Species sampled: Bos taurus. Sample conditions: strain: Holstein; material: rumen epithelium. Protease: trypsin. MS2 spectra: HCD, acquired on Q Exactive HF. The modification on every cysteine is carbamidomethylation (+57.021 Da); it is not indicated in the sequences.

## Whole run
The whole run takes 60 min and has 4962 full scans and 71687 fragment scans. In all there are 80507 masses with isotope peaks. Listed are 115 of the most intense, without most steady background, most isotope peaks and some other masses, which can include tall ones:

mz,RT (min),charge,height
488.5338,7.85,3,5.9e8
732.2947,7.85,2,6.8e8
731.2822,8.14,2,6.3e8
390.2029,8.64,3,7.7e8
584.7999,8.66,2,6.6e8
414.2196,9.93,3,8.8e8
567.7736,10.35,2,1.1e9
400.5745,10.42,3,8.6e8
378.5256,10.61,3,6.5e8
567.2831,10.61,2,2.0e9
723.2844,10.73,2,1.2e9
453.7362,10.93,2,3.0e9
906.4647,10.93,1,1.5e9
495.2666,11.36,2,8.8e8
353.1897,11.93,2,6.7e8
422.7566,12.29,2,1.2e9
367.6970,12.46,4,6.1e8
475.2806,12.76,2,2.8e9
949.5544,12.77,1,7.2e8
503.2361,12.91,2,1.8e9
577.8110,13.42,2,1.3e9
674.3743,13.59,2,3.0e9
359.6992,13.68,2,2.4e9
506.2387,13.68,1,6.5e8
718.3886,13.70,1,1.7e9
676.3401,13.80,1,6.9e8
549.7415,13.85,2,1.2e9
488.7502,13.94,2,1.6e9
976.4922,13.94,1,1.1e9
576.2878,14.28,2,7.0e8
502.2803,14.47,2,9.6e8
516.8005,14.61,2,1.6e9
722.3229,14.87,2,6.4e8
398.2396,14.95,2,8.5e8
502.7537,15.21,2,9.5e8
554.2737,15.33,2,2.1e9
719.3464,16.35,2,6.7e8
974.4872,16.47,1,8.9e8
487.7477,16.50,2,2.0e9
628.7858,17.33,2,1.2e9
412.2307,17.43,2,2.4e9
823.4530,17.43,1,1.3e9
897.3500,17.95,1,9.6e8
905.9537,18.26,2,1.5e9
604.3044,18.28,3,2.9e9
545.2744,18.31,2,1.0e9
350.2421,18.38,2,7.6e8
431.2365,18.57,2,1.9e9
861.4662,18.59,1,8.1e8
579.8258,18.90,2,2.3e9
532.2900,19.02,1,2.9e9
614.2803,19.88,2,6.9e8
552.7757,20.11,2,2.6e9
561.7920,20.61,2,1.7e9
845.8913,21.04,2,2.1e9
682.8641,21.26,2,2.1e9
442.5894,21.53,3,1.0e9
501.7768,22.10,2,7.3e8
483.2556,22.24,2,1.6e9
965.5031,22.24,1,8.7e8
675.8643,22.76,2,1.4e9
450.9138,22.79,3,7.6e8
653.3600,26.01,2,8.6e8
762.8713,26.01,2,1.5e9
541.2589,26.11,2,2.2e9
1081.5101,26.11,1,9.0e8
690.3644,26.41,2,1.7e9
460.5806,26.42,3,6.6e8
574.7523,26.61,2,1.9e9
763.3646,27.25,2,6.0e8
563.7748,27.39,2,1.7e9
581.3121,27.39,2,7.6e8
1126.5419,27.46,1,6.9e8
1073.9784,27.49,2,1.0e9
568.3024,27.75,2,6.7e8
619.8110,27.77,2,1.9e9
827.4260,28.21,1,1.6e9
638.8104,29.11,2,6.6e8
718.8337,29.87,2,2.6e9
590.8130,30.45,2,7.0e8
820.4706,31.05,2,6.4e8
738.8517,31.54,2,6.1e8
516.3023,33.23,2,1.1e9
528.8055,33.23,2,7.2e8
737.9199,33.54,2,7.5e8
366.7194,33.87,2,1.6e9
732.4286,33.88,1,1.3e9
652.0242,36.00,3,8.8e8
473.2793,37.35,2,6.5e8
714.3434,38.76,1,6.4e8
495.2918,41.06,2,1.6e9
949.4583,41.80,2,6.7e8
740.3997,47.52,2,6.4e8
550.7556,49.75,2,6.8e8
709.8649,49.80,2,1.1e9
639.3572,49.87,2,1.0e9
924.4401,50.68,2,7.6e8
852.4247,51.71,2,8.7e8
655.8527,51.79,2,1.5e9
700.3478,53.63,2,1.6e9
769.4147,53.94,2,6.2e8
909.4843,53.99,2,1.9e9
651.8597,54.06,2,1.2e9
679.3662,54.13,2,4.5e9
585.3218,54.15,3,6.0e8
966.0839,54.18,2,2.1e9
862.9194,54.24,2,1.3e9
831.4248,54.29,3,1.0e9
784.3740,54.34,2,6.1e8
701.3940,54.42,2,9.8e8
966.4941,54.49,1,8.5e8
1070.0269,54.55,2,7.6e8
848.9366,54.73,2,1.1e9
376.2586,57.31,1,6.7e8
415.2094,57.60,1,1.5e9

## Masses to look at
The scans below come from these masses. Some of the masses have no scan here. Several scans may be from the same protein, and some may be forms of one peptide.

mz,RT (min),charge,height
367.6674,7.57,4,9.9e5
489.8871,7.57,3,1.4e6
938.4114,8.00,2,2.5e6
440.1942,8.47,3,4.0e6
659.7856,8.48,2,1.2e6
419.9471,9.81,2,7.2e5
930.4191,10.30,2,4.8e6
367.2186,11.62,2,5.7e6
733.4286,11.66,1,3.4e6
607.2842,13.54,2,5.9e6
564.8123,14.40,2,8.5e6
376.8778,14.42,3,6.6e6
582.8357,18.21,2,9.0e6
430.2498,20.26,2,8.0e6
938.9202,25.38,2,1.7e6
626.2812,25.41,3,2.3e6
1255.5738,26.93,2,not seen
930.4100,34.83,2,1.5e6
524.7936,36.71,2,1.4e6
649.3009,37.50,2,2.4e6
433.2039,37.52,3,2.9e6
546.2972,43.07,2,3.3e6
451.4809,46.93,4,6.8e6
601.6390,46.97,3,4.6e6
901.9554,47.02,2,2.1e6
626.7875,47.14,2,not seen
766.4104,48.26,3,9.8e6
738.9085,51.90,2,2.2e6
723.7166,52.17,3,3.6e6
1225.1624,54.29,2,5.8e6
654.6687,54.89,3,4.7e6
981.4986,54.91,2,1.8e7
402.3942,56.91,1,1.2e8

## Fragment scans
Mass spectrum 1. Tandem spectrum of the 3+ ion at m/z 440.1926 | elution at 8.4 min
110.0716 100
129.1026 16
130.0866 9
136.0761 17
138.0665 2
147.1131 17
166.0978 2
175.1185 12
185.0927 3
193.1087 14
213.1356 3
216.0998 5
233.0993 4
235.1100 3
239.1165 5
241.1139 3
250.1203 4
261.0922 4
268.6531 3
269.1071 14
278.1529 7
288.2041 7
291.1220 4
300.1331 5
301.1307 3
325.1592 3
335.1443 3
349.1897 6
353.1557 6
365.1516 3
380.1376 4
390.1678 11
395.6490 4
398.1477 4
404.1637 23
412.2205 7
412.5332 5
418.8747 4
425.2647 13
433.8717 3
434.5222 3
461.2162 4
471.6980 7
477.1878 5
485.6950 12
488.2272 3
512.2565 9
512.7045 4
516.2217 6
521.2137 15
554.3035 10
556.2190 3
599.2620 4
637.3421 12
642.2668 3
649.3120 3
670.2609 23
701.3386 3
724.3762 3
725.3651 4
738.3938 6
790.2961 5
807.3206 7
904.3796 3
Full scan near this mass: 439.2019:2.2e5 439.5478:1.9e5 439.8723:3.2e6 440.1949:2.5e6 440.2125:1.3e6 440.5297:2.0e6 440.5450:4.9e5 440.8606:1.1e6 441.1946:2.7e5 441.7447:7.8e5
Annotated peaks: 110.0716 -> immonium H; 129.1026 -> y1-H2O; 130.0866 -> y1-NH3; 136.0761 -> immonium Y; 147.1131 -> y1; 235.1100 -> YA internal; 241.1139 -> a2; 261.0922 -> ME internal; 269.1071 -> b2; 278.1529 -> y2; 301.1307 -> HY internal; 325.1592 -> y5 2+; 349.1897 -> y3; 380.1376 -> b3-H2O; 395.6490 -> b7-NH3 2+; 398.1477 -> b3; 404.1637 -> b7 2+; 434.5222 -> precursor-NH3 3+; 461.2162 -> y8 2+; 485.6950 -> b8 2+; 512.2565 -> y4; 512.7045 -> b9-NH3 2+; 521.2137 -> b9 2+; 556.2190 -> b5; 642.2668 -> a6; 649.3120 -> y5; 670.2609 -> b6; 790.2961 -> b7-NH3; 807.3206 -> b7
Match: HMETGNHYAMK - firm
Protein: cAMP-dependent protein kinase catalytic subunit alpha (PRKACA, P00517)
Likely also present: HTNYTM[Oxidation]EHIR/3 at m/z 439.87, with 175.1185 -> y1; 288.2041 -> y2; 353.1557 -> b3; 425.2647 -> y3; 516.2217 -> b4; 554.3035 -> y4; 701.3386 -> y5

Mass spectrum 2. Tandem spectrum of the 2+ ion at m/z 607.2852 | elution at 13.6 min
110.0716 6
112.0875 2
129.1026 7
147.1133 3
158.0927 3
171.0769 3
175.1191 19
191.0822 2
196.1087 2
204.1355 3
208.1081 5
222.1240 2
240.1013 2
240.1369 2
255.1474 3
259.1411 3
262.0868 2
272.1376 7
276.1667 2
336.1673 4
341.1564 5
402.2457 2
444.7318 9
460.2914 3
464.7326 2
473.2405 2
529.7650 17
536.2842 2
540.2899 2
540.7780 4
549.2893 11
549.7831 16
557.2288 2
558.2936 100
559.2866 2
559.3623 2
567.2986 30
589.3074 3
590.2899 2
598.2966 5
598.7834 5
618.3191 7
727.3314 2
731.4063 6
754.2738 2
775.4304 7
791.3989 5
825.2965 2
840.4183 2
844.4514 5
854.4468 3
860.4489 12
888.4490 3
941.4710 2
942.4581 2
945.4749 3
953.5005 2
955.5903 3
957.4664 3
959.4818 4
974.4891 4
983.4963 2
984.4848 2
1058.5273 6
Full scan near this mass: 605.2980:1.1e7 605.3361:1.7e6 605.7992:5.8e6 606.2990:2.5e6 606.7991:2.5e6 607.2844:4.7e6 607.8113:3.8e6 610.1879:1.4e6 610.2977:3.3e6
Annotated peaks: 112.0875 -> immonium R-NH3; 158.0927 -> y1-NH3; 175.1191 -> y1; 259.1411 -> y2-NH3; 272.1376 -> b2; 276.1667 -> y2; 341.1564 -> b3-H3PO4; 460.2914 -> y4; 557.2288 -> b5-H3PO4; 558.2936 -> precursor-H3PO4 2+; 559.3623 -> y5; 727.3314 -> b7-H3PO4; 754.2738 -> b6; 775.4304 -> y7; 840.4183 -> b8-H3PO4; 844.4514 -> y8-H3PO4; 941.4710 -> b9-H3PO4; 959.4818 -> y9-H3PO4
Match: RDS[Phospho]SEVALTR - firm
Protein: Ladinin 1 (LAD1, A0A3S5ZP82)

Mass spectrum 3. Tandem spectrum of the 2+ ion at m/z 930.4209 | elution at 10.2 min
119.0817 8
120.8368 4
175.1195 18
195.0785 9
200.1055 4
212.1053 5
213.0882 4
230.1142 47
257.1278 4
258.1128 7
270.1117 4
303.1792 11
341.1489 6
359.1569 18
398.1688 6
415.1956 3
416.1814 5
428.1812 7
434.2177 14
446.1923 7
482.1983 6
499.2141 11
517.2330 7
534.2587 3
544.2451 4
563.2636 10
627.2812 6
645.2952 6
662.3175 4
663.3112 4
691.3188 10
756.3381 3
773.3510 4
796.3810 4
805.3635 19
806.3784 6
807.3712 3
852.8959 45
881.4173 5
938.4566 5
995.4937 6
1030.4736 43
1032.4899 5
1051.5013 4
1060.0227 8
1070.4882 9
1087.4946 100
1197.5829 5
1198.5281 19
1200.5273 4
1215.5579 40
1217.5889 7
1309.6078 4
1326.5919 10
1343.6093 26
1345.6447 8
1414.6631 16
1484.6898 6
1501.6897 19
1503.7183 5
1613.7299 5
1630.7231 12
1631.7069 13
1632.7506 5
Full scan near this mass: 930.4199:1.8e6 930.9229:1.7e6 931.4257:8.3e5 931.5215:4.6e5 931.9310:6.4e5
Annotated peaks: 175.1195 -> y1; 200.1055 -> AQ internal; 212.1053 -> b2-H2O; 213.0882 -> b2-NH3; 230.1142 -> b2; 303.1792 -> y2; 341.1489 -> b3-H2O; 359.1569 -> b3; 415.1956 -> SAQQ internal; 416.1814 -> QESA internal; 428.1812 -> b4-H2O; 434.2177 -> y3; 446.1923 -> b4; 499.2141 -> b5-H2O; 517.2330 -> b5; 544.2451 -> y9 2+; 563.2636 -> y4; 627.2812 -> b6-H2O; 645.2952 -> b6; 663.3112 -> y11-H2O 2+; 691.3188 -> y5; 773.3510 -> b7; 805.3635 -> y6; 1030.4736 -> y8; 1070.4882 -> y9-NH3; 1087.4946 -> y9; 1198.5281 -> y10-NH3; 1215.5579 -> y10; 1326.5919 -> y11-NH3; 1343.6093 -> y11; 1414.6631 -> y12; 1501.6897 -> y13; 1630.7231 -> y14
Match: TQESAQQGPQNQEMQR - firm
Protein: Ladinin 1 (LAD1, A0A3S5ZP82)

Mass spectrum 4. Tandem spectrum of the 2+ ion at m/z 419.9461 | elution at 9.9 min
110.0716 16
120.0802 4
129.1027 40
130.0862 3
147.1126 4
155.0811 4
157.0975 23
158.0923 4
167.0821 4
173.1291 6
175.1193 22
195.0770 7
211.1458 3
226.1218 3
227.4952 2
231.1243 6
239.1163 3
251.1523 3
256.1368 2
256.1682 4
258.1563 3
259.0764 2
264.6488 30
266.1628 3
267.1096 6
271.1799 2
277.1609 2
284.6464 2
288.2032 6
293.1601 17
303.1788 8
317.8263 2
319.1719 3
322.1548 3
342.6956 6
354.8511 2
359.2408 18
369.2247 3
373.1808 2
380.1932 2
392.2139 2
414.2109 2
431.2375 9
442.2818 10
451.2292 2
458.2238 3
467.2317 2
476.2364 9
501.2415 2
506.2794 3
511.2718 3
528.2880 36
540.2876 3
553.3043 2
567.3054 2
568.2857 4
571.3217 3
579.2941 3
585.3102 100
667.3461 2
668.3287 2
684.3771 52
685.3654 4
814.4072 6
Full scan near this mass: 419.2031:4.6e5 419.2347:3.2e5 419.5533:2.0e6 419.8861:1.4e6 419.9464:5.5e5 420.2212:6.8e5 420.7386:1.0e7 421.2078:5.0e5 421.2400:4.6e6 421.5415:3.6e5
Annotated peaks: no ion series assigned
Match: unassigned

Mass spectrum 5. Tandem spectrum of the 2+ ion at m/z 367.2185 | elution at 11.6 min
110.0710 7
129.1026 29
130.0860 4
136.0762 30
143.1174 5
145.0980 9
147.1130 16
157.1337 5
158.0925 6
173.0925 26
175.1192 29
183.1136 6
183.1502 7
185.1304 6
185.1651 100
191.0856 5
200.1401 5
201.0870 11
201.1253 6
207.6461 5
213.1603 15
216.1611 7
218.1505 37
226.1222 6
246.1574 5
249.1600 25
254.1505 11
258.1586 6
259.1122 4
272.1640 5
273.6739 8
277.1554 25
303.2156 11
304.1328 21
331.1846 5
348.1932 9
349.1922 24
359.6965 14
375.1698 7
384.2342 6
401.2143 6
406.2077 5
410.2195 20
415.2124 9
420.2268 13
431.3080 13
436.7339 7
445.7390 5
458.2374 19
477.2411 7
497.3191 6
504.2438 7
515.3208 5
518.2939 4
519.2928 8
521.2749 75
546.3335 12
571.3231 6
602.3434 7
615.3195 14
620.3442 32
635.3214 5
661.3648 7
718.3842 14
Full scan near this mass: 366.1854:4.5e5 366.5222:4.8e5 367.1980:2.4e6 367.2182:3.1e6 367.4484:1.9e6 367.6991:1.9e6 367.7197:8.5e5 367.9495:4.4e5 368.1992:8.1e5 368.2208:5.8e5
Annotated peaks: 129.1026 -> y1-H2O; 130.0860 -> y1-NH3; 147.1130 -> y1; 185.1651 -> a2; 200.1401 -> y2-H2O; 201.1253 -> y2-NH3; 213.1603 -> b2; 218.1505 -> y2; 304.1328 -> TAM internal; 349.1922 -> y3; 375.1698 -> TAMA internal; 420.2268 -> y4; 504.2438 -> y5-NH3; 521.2749 -> y5; 620.3442 -> y6
Match: IVTAMAK - firm
Protein: Enoyl-CoA hydratase, mitochondrial (ECHS1, Q58DM8)

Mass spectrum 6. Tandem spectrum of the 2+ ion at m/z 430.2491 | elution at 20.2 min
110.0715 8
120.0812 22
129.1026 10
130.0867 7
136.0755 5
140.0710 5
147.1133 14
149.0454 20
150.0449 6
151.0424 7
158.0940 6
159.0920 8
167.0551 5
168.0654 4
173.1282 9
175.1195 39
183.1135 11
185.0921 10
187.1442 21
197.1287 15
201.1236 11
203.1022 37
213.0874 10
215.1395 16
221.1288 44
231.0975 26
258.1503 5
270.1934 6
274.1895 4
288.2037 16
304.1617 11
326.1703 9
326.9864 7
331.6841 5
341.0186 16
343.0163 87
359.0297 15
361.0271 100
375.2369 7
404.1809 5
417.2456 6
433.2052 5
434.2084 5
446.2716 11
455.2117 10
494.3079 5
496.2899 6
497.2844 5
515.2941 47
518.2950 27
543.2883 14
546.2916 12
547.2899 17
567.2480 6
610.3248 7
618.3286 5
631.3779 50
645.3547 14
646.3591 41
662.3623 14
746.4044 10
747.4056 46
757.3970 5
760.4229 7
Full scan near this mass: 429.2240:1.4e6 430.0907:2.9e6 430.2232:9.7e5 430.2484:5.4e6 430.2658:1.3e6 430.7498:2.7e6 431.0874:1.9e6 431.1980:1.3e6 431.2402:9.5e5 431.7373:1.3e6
Annotated peaks: 158.0940 -> y1-NH3; 175.1195 -> y1; 187.1442 -> a2; 197.1287 -> b2-H2O; 215.1395 -> b2; 304.1617 -> y2; 433.2052 -> y3; 546.2916 -> y4; 645.3547 -> y5; 746.4044 -> y6
Match: ITVLEER - good
Protein: Ladinin 1 (LAD1, A0A3S5ZP82)
Likely also present: TEITELR/2 at m/z 431.24, with 231.0975 -> b2; 288.2037 -> y2; 417.2456 -> y3; 518.2950 -> y4; 631.3779 -> y5; 760.4229 -> y6

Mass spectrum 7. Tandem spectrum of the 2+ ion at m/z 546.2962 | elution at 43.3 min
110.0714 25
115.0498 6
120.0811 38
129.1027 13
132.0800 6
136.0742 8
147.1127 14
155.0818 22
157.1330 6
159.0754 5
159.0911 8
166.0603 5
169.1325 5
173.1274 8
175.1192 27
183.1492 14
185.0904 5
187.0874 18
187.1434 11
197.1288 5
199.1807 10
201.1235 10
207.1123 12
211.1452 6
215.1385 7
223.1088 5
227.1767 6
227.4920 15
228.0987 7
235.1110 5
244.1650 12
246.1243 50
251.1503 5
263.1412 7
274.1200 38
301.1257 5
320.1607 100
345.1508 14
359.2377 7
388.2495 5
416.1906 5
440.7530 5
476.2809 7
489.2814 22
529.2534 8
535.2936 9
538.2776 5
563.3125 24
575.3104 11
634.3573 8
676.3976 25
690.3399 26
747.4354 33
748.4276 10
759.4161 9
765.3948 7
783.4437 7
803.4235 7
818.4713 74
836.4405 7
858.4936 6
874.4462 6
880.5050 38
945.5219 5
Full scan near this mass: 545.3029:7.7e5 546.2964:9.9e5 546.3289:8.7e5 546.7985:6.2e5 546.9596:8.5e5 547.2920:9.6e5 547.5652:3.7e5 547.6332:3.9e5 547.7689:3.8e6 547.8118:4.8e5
Annotated peaks: 159.0911 -> immonium W; 175.1192 -> y1; 246.1243 -> a2; 274.1200 -> b2; 345.1508 -> b3; 416.1906 -> b4; 476.2809 -> y4; 563.3125 -> y5; 676.3976 -> y6; 747.4354 -> y7; 818.4713 -> y8
Match: SWAALSSLTR - firm
Protein: Ladinin 1 (LAD1, A0A3S5ZP82)

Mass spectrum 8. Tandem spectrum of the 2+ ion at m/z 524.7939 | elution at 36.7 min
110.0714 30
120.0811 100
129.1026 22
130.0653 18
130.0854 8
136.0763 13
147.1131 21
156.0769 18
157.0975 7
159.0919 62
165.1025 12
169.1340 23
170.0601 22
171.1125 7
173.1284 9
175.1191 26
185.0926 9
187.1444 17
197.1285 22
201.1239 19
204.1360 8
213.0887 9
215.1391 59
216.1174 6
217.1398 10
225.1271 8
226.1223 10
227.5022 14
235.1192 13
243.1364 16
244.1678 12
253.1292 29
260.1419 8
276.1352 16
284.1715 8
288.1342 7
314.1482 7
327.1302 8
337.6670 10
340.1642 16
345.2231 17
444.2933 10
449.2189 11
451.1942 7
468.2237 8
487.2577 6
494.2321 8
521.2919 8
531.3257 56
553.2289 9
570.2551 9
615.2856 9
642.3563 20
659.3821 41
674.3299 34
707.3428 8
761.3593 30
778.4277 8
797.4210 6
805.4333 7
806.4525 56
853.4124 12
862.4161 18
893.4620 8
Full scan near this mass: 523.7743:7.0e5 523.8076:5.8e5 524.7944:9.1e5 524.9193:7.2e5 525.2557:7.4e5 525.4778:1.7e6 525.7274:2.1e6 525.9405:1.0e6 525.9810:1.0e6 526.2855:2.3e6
Annotated peaks: 120.0811 -> immonium F; 175.1191 -> y1; 215.1391 -> a2; 243.1364 -> b2; 345.2231 -> y3; 444.2933 -> y4; 531.3257 -> y5; 642.3563 -> y6-NH3; 659.3821 -> y6; 806.4525 -> y7
Match: ELFQSVGIR - firm
Protein: CCA tRNA nucleotidyltransferase 1, mitochondrial (TRNT1, A0A3Q1MPE4)

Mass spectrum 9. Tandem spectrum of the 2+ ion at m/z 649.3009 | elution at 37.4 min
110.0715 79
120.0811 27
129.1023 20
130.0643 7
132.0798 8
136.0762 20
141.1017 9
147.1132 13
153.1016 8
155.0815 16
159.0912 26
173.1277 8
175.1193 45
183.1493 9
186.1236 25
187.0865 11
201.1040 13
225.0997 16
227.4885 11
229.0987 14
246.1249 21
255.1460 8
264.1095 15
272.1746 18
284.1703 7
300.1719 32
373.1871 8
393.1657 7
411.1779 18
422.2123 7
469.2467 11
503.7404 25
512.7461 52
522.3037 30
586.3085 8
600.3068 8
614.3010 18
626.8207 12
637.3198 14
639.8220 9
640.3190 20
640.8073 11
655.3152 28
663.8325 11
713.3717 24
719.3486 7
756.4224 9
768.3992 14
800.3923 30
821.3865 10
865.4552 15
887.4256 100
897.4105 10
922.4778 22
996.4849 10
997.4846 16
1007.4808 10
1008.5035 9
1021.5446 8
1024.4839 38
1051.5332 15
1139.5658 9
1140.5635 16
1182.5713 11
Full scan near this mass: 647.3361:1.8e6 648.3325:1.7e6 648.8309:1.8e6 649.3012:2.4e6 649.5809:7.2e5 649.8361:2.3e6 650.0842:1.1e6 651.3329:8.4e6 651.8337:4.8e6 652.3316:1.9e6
Annotated peaks: 110.0715 -> immonium H; 120.0811 -> immonium F; 136.0762 -> immonium Y; 159.0912 -> immonium W; 175.1193 -> y1; 225.0997 -> HS internal; 246.1249 -> a2; 393.1657 -> b3-H2O; 411.1779 -> b3; 503.7404 -> y8-H2O 2+; 512.7461 -> y8 2+; 522.3037 -> y4; 800.3923 -> y6; 887.4256 -> y7; 1024.4839 -> y8
Match: SWHSYDSLFR - firm
Protein: Cytosolic beta-glucosidase (GBA3, A0A3Q1M378)

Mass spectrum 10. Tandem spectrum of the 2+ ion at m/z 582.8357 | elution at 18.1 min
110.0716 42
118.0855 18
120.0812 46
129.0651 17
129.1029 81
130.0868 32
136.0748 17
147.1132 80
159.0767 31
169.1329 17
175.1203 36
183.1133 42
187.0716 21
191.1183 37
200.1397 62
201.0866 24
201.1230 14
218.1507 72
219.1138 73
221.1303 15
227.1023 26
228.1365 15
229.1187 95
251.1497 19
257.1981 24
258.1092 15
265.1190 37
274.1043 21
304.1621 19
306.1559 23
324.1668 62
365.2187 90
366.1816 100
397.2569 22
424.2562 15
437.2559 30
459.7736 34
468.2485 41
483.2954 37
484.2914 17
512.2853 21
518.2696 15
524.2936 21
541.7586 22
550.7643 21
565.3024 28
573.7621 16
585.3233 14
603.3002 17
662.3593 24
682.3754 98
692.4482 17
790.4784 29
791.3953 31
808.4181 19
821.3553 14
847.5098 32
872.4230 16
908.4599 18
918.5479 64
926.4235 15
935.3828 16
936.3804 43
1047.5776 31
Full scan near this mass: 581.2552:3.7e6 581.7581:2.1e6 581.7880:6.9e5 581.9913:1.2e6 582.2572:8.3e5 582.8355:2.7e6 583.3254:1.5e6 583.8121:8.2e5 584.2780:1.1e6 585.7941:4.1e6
Annotated peaks: 118.0855 -> y1; 229.1187 -> y2-H2O; 257.1981 -> b2; 258.1092 -> GAE internal; 365.2187 -> PPLG internal; 424.2562 -> b8 2+; 459.7736 -> b9 2+; 483.2954 -> b4; 524.2936 -> b10 2+; 585.3233 -> y6; 682.3754 -> y7; 790.4784 -> b7; 847.5098 -> b8; 908.4599 -> y9; 918.5479 -> b9; 1047.5776 -> b10
Match: KKPEPPLGAEV - firm
Protein: Ladinin 1 (LAD1, A0A3S5ZP82)

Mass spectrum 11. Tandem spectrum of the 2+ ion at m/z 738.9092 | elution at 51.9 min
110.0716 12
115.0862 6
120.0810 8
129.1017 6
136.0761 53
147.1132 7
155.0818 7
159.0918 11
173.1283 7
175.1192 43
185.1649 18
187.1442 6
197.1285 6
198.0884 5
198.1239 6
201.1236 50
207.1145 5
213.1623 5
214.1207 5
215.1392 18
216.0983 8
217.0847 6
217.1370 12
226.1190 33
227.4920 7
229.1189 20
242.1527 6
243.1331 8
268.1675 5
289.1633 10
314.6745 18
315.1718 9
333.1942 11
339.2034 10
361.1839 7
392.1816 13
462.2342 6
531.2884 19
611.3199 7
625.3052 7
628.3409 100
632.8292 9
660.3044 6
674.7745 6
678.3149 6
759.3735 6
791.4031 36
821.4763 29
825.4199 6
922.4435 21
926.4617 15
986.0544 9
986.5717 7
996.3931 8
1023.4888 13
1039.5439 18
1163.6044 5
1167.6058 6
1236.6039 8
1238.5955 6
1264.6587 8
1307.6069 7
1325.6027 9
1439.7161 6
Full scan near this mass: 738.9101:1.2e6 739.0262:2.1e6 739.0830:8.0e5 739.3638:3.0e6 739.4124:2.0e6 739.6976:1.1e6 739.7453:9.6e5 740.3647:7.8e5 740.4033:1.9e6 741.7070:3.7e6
Annotated peaks: 129.1017 -> y1-H2O; 136.0761 -> immonium Y; 147.1132 -> y1; 159.0918 -> immonium W; 185.1649 -> a2; 213.1623 -> b2; 333.1942 -> y2; 339.2034 -> PQI internal; 462.2342 -> y3; 625.3052 -> y4; 632.8292 -> y10 2+; 825.4199 -> y6; 926.4617 -> y7; 1039.5439 -> y8; 1167.6058 -> y9; 1264.6587 -> y10
Match: LVPQITSIYEWK - firm
Protein: Protein CutA (CUTA, P69678)

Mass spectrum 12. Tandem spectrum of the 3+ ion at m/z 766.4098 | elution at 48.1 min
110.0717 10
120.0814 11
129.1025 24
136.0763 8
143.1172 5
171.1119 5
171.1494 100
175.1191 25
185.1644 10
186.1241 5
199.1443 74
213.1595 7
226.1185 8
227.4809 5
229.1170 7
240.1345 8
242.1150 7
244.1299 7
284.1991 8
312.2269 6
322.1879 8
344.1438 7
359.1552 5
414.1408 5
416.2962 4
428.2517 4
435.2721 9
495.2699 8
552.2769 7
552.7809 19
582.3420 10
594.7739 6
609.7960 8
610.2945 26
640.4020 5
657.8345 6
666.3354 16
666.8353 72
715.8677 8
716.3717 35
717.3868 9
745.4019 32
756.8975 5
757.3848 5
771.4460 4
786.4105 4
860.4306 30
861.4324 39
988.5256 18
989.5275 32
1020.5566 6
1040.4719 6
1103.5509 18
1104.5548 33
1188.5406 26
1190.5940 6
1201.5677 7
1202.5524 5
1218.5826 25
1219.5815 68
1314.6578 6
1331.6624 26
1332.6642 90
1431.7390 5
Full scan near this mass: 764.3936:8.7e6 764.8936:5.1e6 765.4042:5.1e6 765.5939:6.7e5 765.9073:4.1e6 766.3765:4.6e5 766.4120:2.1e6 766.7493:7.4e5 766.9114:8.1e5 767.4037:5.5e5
Annotated peaks: no ion series assigned
Match: none found
Seems to contain ions of: VVLDDKDYFLFR/2 at m/z 765.40, with 175.1191 -> y1; 199.1443 -> b2; 312.2269 -> b3; 322.1879 -> y2; 435.2721 -> y3; 582.3420 -> y4; 745.4019 -> y5; 860.4306 -> y6; 988.5256 -> y7; 1103.5509 -> y8; 1218.5826 -> y9; 1331.6624 -> y10

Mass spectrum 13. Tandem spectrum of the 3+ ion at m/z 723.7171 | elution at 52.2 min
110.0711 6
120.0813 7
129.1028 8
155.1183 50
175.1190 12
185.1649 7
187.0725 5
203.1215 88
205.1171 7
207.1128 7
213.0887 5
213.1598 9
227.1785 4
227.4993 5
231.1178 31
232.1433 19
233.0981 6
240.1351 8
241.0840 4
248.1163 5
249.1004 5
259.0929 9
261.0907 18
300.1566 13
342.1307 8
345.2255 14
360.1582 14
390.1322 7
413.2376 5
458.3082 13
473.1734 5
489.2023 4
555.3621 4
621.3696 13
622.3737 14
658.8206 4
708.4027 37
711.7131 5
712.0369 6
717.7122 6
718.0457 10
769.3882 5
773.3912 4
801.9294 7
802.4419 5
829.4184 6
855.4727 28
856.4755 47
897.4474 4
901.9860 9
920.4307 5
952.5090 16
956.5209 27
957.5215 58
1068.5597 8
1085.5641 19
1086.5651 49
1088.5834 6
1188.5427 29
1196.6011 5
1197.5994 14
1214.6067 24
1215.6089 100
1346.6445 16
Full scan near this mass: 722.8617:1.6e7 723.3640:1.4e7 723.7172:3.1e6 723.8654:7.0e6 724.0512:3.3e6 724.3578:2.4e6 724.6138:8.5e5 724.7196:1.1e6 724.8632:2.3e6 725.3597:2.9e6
Annotated peaks: 175.1190 -> y1; 187.0725 -> b2; 300.1566 -> b3; 413.2376 -> b4; 658.8206 -> y10 2+; 717.7122 -> precursor-H2O 3+; 718.0457 -> precursor-NH3 3+; 829.4184 -> y13 2+; 1188.5427 -> y9
Match: GEILVIVEKPEEQWWSAR - good
Protein: Crk-like protein (CRKL, A0AAA9RVE1)
Likely also present: VMEETFSYLLGR/2 at m/z 722.86, with 231.1178 -> b2; 345.2255 -> y3; 360.1582 -> b3; 458.3082 -> y4; 489.2023 -> b4; 621.3696 -> y5; 708.4027 -> y6; 855.4727 -> y7; 956.5209 -> y8; 1085.5641 -> y9; 1214.6067 -> y10

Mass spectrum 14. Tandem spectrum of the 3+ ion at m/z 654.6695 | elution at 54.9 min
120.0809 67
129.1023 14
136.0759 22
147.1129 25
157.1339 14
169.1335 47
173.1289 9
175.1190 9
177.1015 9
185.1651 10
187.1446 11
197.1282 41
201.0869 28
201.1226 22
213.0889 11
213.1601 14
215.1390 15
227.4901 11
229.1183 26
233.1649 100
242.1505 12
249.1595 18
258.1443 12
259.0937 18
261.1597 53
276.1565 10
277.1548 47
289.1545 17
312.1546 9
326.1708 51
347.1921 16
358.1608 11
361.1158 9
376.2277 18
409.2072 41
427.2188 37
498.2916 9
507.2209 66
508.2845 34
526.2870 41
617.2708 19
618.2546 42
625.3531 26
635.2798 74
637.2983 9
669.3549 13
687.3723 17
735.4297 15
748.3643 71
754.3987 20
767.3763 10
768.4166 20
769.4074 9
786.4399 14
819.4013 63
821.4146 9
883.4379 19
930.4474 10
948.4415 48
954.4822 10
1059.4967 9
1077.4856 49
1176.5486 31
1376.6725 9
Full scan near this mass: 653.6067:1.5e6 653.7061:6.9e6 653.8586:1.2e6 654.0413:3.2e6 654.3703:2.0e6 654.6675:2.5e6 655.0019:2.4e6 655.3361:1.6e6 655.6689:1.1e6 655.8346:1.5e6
Annotated peaks: 120.0809 -> immonium F; 129.1023 -> y1-H2O; 147.1129 -> y1; 169.1335 -> PV-CO internal; 173.1289 -> TV-CO internal; 197.1282 -> PV internal; 201.0869 -> EA internal; 201.1226 -> TV internal; 229.1183 -> VE internal; 233.1649 -> a2; 242.1505 -> IQ internal; 258.1443 -> y2-H2O; 259.0937 -> EE internal; 261.1597 -> b2; 276.1565 -> y2; 326.1708 -> PVE internal; 347.1921 -> y3; 358.1608 -> VEE internal; 361.1158 -> CAE internal; 427.2188 -> PVET internal; 507.2209 -> y4; 526.2870 -> PVETV internal; 617.2708 -> y5-H2O; 618.2546 -> y5-NH3; 625.3531 -> PVETVV internal; 635.2798 -> y5; 669.3549 -> b6-H2O; 687.3723 -> b6; 748.3643 -> y6; 786.4399 -> b7; 819.4013 -> y7; 948.4415 -> y8; 1077.4856 -> y9; 1176.5486 -> y10; 1376.6725 -> y12
Match: IFPVETVVEEAIQCAEK - firm
Protein: Enoyl-CoA hydratase, mitochondrial (ECHS1, Q58DM8)

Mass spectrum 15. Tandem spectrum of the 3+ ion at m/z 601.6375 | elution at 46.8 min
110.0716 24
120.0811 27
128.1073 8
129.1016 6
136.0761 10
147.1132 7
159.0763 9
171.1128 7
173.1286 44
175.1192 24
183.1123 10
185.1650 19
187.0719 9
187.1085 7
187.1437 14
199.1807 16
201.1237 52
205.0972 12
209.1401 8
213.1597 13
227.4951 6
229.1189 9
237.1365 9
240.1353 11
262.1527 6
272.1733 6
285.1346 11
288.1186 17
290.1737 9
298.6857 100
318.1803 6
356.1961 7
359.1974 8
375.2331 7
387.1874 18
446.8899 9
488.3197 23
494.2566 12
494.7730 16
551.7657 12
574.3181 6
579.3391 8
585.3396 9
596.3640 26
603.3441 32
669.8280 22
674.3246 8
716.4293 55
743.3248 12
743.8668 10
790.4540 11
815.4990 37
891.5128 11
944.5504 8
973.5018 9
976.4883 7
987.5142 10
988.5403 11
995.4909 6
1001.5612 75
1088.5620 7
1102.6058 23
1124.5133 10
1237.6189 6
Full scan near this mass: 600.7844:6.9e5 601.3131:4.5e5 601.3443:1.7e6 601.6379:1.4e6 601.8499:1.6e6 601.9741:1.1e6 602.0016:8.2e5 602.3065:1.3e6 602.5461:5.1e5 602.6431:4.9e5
Annotated peaks: 110.0716 -> immonium H; 120.0811 -> immonium F; 175.1192 -> y1; 205.0972 -> b2; 272.1733 -> y2; 290.1737 -> y5-NH3 2+; 298.6857 -> y5 2+; 318.1803 -> b3; 356.1961 -> y6 2+; 494.2566 -> y8 2+; 551.7657 -> y9 2+; 579.3391 -> y5-NH3; 596.3640 -> y5; 669.8280 -> y11 2+; 987.5142 -> y8
Match: FGLFHVDFEDPARPR - firm
Protein: Cytosolic beta-glucosidase (GBA3, A0A3Q1M378)

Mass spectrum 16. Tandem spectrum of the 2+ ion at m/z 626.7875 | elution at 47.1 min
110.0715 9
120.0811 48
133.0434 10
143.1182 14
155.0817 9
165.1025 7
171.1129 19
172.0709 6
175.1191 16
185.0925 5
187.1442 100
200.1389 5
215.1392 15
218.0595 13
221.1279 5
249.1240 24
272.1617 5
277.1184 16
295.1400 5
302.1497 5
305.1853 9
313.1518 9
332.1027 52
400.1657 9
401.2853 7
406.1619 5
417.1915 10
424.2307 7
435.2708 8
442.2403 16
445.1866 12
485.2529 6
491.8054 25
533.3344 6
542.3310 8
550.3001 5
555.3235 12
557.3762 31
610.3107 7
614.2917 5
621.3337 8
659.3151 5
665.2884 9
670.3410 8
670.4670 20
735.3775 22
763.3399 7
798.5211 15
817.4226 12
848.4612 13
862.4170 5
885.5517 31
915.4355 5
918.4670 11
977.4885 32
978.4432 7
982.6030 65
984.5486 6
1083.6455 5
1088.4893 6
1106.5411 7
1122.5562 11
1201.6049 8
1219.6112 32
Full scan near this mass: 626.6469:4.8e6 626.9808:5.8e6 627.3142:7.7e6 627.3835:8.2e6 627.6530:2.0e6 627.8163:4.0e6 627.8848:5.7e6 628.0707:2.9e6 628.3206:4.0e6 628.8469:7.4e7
Annotated peaks: 120.0811 -> immonium F; 175.1191 -> y1; 485.2529 -> y3; 763.3399 -> y5; 862.4170 -> y6; 1088.4893 -> y8-NH3
Match: FQDVYDYFR - good
Protein: Protein farnesyltransferase/geranylgeranyltransferase type-1 subunit alpha (FNTA, P29702)
Likely also present: FEELNADLFR/2 at m/z 627.31, with 277.1184 -> b2; 406.1619 -> b3; 435.2708 -> y3; 550.3001 -> y4; 621.3337 -> y5; 735.3775 -> y6; 848.4612 -> y7; 1106.5411 -> y9

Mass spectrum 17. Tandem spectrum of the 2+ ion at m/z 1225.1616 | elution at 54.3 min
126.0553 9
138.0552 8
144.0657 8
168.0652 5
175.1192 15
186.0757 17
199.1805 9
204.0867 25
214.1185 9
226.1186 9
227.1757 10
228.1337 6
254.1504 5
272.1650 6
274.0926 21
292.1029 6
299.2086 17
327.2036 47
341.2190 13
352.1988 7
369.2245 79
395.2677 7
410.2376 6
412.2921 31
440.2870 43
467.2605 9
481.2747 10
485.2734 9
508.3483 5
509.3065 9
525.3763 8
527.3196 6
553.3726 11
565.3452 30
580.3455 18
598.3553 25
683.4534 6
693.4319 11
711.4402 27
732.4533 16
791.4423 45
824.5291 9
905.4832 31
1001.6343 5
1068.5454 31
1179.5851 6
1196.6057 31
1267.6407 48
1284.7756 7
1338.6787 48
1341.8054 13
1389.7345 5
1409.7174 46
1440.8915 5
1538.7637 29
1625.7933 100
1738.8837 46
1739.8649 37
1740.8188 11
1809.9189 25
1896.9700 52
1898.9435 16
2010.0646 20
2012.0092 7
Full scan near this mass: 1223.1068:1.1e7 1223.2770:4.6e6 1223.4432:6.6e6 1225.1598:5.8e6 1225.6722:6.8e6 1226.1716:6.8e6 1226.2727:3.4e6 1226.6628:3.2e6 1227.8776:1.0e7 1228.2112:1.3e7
Annotated peaks: 175.1192 -> y1; 199.1805 -> a2; 214.1185 -> GGV internal; 227.1757 -> b2; 228.1337 -> LGG internal; 327.2036 -> LGGV internal; 341.2190 -> b4; 352.1988 -> y3-NH3; 369.2245 -> y3; 412.2921 -> a5; 440.2870 -> b5; 525.3763 -> a6; 553.3726 -> b6; 565.3452 -> y5; 693.4319 -> b8-H2O; 711.4402 -> b8; 791.4423 -> y7; 824.5291 -> b9; 905.4832 -> y8; 1068.5454 -> y9; 1179.5851 -> y10-NH3; 1196.6057 -> y10; 1267.6407 -> y11; 1338.6787 -> y12; 1409.7174 -> y13; 1538.7637 -> y14; 1625.7933 -> y15; 1738.8837 -> y16; 1809.9189 -> y17
Match: ILGGVISAISEAAAQYNPEPVPPR - firm
Protein: Calpain small subunit 1 (CAPNS1, P13135)

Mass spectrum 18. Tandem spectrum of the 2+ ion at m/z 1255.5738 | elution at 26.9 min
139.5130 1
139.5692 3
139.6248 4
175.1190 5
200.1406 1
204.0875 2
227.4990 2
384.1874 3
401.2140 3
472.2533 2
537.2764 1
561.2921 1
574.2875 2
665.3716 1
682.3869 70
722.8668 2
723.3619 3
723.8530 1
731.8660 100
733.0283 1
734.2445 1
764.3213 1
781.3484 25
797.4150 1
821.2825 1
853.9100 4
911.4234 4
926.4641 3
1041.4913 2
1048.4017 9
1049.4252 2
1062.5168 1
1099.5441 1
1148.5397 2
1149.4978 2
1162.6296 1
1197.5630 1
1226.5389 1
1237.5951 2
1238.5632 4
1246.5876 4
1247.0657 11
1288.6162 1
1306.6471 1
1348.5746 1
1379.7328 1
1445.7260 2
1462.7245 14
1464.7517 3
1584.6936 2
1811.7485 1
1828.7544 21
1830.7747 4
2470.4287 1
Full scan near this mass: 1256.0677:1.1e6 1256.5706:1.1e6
Annotated peaks: 175.1190 -> y1; 200.1406 -> a2; 384.1874 -> b4-H2O; 401.2140 -> y3; 472.2533 -> y4; 537.2764 -> PPARD internal; 574.2875 -> b6; 665.3716 -> y6-NH3; 682.3869 -> y6; 722.8668 -> y13-H2O 2+; 723.3619 -> y13-NH3 2+; 731.8660 -> y13 2+; 797.4150 -> y7; 853.9100 -> y15 2+; 911.4234 -> y16 2+; 926.4641 -> y8; 1041.4913 -> y9; 1048.4017 -> b10; 1197.5630 -> y10; 1247.0657 -> precursor-NH3 2+; 1445.7260 -> y13-NH3; 1462.7245 -> y13; 1584.6936 -> b15; 1811.7485 -> b17-NH3; 1828.7544 -> b17
Match: NLSSATDDEDPPARDEDPLAPER - firm
Protein: Ladinin 1 (LAD1, A0A3S5ZP82)

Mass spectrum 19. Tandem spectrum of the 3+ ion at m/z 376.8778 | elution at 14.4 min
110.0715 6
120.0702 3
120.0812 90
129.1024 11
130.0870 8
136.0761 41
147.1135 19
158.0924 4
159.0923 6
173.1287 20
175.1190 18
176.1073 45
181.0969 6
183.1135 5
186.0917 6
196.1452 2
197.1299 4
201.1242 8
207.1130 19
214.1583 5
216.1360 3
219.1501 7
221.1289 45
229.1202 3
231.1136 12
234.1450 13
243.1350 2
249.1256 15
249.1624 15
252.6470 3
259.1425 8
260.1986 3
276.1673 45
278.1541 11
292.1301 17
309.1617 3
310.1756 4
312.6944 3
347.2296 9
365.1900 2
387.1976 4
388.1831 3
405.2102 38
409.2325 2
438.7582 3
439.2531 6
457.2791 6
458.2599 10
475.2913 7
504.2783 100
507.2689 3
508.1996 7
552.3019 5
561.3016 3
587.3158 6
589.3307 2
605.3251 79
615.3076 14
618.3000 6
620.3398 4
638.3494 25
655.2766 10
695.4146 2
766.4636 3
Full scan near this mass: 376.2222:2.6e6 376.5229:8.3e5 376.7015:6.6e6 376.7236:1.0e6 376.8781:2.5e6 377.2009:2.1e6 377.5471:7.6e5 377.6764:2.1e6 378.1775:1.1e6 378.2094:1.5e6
Annotated peaks: 110.0715 -> immonium H; 129.1024 -> y1-H2O; 130.0870 -> y1-NH3; 136.0761 -> immonium Y; 147.1135 -> y1; 207.1130 -> a2; 260.1986 -> y2; 312.6944 -> y5 2+; 439.2531 -> y8-NH3 2+; 695.4146 -> y6; 766.4636 -> y7
Match: AYQAAHNLIK - good
Protein: Cytosolic beta-glucosidase (GBA3, A0A3Q1M378)

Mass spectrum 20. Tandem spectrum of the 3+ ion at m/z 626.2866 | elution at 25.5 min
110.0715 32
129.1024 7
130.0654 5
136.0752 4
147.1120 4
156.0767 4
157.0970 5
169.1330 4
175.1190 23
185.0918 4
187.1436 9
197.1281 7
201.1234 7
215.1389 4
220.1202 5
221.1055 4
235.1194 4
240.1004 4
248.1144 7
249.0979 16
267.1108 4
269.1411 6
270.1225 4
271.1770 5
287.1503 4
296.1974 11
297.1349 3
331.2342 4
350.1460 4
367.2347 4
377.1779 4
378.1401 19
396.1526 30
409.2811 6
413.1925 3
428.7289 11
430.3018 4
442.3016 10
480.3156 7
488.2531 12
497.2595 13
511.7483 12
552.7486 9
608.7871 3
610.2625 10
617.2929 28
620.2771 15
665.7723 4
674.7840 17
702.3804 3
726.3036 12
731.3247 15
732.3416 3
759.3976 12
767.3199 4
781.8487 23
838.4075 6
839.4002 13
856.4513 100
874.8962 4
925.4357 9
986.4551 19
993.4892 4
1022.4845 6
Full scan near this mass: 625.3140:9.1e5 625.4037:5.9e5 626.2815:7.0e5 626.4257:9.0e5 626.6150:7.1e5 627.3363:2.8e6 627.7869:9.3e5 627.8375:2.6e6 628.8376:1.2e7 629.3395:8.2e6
Annotated peaks: 175.1190 -> y1; 287.1503 -> a2; 297.1349 -> b2-H2O; 552.7486 -> y8 2+; 610.2625 -> y9 2+; 620.2771 -> precursor-H2O 3+; 665.7723 -> y10-H2O 2+; 674.7840 -> y10 2+; 731.3247 -> y11 2+; 781.8487 -> y12 2+; 874.8962 -> y13 2+
Match: QWTLEDEEEQERER - firm
Protein: Ladinin 1 (LAD1, A0A3S5ZP82)

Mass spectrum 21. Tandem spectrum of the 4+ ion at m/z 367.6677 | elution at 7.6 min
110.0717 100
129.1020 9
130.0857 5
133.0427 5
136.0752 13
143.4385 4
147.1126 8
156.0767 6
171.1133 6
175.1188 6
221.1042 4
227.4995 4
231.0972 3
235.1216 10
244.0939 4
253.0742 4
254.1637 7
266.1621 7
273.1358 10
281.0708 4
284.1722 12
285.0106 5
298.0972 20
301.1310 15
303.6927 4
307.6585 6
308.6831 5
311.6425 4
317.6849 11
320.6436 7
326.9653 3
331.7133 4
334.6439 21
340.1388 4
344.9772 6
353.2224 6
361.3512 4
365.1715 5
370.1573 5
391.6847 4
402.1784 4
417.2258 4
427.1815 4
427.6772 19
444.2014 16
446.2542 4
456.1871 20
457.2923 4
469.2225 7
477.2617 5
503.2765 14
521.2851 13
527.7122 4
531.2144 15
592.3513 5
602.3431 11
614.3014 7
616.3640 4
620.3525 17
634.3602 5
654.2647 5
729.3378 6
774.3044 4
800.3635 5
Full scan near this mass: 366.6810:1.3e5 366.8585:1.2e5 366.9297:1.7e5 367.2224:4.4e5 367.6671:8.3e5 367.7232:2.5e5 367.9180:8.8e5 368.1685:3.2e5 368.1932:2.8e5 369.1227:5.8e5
Annotated peaks: 110.0717 -> immonium H; 129.1020 -> y1-H2O; 130.0857 -> y1-NH3; 133.0427 -> immonium C(cam); 136.0752 -> immonium Y; 147.1126 -> y1; 171.1133 -> GL internal; 231.0972 -> TE internal; 244.0939 -> ADG internal; 266.1621 -> y2-H2O; 273.1358 -> a2; 284.1722 -> y2; 298.0972 -> CH internal; 301.1310 -> b2; 307.6585 -> y5 2+; 334.6439 -> b5 2+; 365.1715 -> y6 2+; 370.1573 -> b6 2+; 391.6847 -> y7-H2O 2+; 402.1784 -> b3; 427.1815 -> y3-NH3; 427.6772 -> b7 2+; 444.2014 -> y3; 456.1871 -> b8 2+; 469.2225 -> y8 2+; 531.2144 -> b4; 614.3014 -> y5; 729.3378 -> y6; 800.3635 -> y7
Match: HYTEHADGLCHK - firm
Protein: Tyrosine-protein kinase (YES1, F6S1J8)

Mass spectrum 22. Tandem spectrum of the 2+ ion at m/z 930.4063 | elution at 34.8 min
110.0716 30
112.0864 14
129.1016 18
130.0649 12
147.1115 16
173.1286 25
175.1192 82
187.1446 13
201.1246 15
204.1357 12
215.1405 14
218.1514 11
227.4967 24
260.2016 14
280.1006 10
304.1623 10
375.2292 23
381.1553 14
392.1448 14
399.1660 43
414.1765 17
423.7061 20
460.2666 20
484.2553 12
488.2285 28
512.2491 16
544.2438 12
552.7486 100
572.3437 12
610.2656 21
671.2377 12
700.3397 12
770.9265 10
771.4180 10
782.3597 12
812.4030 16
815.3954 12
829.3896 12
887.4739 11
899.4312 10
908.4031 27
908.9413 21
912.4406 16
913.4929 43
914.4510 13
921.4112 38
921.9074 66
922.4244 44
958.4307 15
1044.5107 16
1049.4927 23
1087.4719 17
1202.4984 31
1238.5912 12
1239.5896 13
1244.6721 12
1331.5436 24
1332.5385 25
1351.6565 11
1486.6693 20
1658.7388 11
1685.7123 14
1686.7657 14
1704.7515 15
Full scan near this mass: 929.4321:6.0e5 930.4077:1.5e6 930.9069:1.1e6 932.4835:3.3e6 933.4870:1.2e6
Relative to scan 20, the neutral mass is about 17.04 Da lighter. Recurring here: scan 20's y1, y8 2+ and y9 2+.
Annotated peaks: 112.0864 -> immonium R-NH3; 175.1192 -> y1; 187.1446 -> TL-CO internal; 215.1405 -> TL internal; 304.1623 -> y2; 381.1553 -> b3-H2O; 399.1660 -> b3; 460.2666 -> y3; 484.2553 -> a4; 488.2285 -> y7 2+; 512.2491 -> b4; 544.2438 -> y8-NH3 2+; 552.7486 -> y8 2+; 610.2656 -> y9 2+; 700.3397 -> y5-NH3; 829.3896 -> y6-NH3; 921.4112 -> precursor-H2O 2+; 921.9074 -> precursor-NH3 2+; 958.4307 -> y7-NH3; 1087.4719 -> y8-NH3; 1202.4984 -> y9-NH3; 1331.5436 -> y10-NH3; 1332.5385 -> y10-NH3 isotope; 1685.7123 -> b13
Match: [Gln->pyro-Glu]-QWTLEDEEEQERER - firm
Protein: Ladinin 1 (LAD1, A0A3S5ZP82)

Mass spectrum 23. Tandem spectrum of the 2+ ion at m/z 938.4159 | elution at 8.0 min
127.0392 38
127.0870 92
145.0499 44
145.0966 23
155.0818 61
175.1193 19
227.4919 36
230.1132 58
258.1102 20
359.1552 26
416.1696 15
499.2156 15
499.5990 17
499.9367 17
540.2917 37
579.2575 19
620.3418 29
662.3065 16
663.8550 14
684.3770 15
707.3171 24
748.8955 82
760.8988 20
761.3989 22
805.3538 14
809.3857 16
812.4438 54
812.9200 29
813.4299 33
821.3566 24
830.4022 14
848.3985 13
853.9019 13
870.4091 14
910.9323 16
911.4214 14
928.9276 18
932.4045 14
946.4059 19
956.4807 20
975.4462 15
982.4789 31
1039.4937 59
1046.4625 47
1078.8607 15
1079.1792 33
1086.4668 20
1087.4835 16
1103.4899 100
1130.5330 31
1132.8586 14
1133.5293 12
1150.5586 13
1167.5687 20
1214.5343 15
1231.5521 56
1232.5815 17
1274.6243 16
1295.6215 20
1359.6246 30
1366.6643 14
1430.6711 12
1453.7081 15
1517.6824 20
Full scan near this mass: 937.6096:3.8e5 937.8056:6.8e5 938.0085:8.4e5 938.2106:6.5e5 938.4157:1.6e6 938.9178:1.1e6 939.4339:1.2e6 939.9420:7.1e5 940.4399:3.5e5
Relative to scan 3, this peptide measures about 15.99 Da heavier. The peaks in common include scan 3's b2, b3 and y1. Shifted by that mass: that scan's y4 to 579.2575, y5 to 707.3171, y6 to 821.3566, y8 to 1046.4625, y9 to 1103.4899.
Annotated peaks: 175.1193 -> y1; 230.1132 -> b2; 359.1552 -> b3; 499.2156 -> b5-H2O; 579.2575 -> y4; 707.3171 -> y5; 821.3566 -> y6; 932.4045 -> y7-NH3; 982.4789 -> y8-CH4SO; 1039.4937 -> y9-CH4SO; 1046.4625 -> y8; 1086.4668 -> y9-NH3; 1103.4899 -> y9; 1214.5343 -> y10-NH3; 1231.5521 -> y10; 1359.6246 -> y11; 1430.6711 -> y12; 1517.6824 -> y13
Match: TQESAQQGPQNQEM[Oxidation]QR - firm
Protein: Ladinin 1 (LAD1, A0A3S5ZP82)

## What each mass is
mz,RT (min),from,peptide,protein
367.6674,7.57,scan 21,HYTEHADGLCHK,YES1
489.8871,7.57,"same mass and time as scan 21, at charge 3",HYTEHADGLCHK,YES1
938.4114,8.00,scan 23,TQESAQQGPQNQEM[Oxidation]QR,LAD1
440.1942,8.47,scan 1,HMETGNHYAMK,PRKACA
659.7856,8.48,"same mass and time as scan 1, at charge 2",HMETGNHYAMK,PRKACA
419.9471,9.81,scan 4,no label,-
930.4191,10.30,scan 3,TQESAQQGPQNQEMQR,LAD1
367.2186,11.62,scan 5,IVTAMAK,ECHS1
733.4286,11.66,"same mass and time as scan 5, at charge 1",IVTAMAK,ECHS1
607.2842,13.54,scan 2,RDS[Phospho]SEVALTR,LAD1
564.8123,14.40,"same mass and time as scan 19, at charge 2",AYQAAHNLIK,GBA3
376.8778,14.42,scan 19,AYQAAHNLIK,GBA3
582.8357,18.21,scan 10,KKPEPPLGAEV,LAD1
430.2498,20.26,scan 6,ITVLEER,LAD1
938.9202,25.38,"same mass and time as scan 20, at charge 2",QWTLEDEEEQERER,LAD1
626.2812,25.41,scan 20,QWTLEDEEEQERER,LAD1
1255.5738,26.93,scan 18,NLSSATDDEDPPARDEDPLAPER,LAD1
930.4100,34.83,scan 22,[Gln->pyro-Glu]-QWTLEDEEEQERER,LAD1
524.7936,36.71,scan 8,ELFQSVGIR,TRNT1
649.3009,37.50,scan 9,SWHSYDSLFR,GBA3
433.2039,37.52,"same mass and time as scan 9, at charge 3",SWHSYDSLFR,GBA3
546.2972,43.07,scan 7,SWAALSSLTR,LAD1
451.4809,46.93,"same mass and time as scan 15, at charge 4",FGLFHVDFEDPARPR,GBA3
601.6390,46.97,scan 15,FGLFHVDFEDPARPR,GBA3
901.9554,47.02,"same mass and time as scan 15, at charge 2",FGLFHVDFEDPARPR,GBA3
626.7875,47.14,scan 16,FQDVYDYFR,FNTA
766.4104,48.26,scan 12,no label,-
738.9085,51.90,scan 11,LVPQITSIYEWK,CUTA
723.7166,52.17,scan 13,GEILVIVEKPEEQWWSAR,CRKL
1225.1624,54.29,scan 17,ILGGVISAISEAAAQYNPEPVPPR,CAPNS1
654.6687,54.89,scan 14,IFPVETVVEEAIQCAEK,ECHS1
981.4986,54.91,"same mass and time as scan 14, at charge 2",IFPVETVVEEAIQCAEK,ECHS1
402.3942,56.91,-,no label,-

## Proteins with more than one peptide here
- Scans 2, 3, 6, 7, 10, 18, 20, 22 and 23: 7 peptides of Ladinin 1 (LAD1, A0A3S5ZP82). These scans cover residues 7-30, 36-58, 177-183, 322-331, 422-437 and 449-459 of its 668 residues.
- Scans 5 and 14: 2 peptides of Enoyl-CoA hydratase, mitochondrial (ECHS1, Q58DM8). These scans cover residues 212-228 and 235-241 of its 290 residues.
- Scans 9, 15 and 19: 3 peptides of Cytosolic beta-glucosidase (GBA3, A0A3Q1M378). These scans cover residues 190-199, 204-213 and 472-486 of its 508 residues.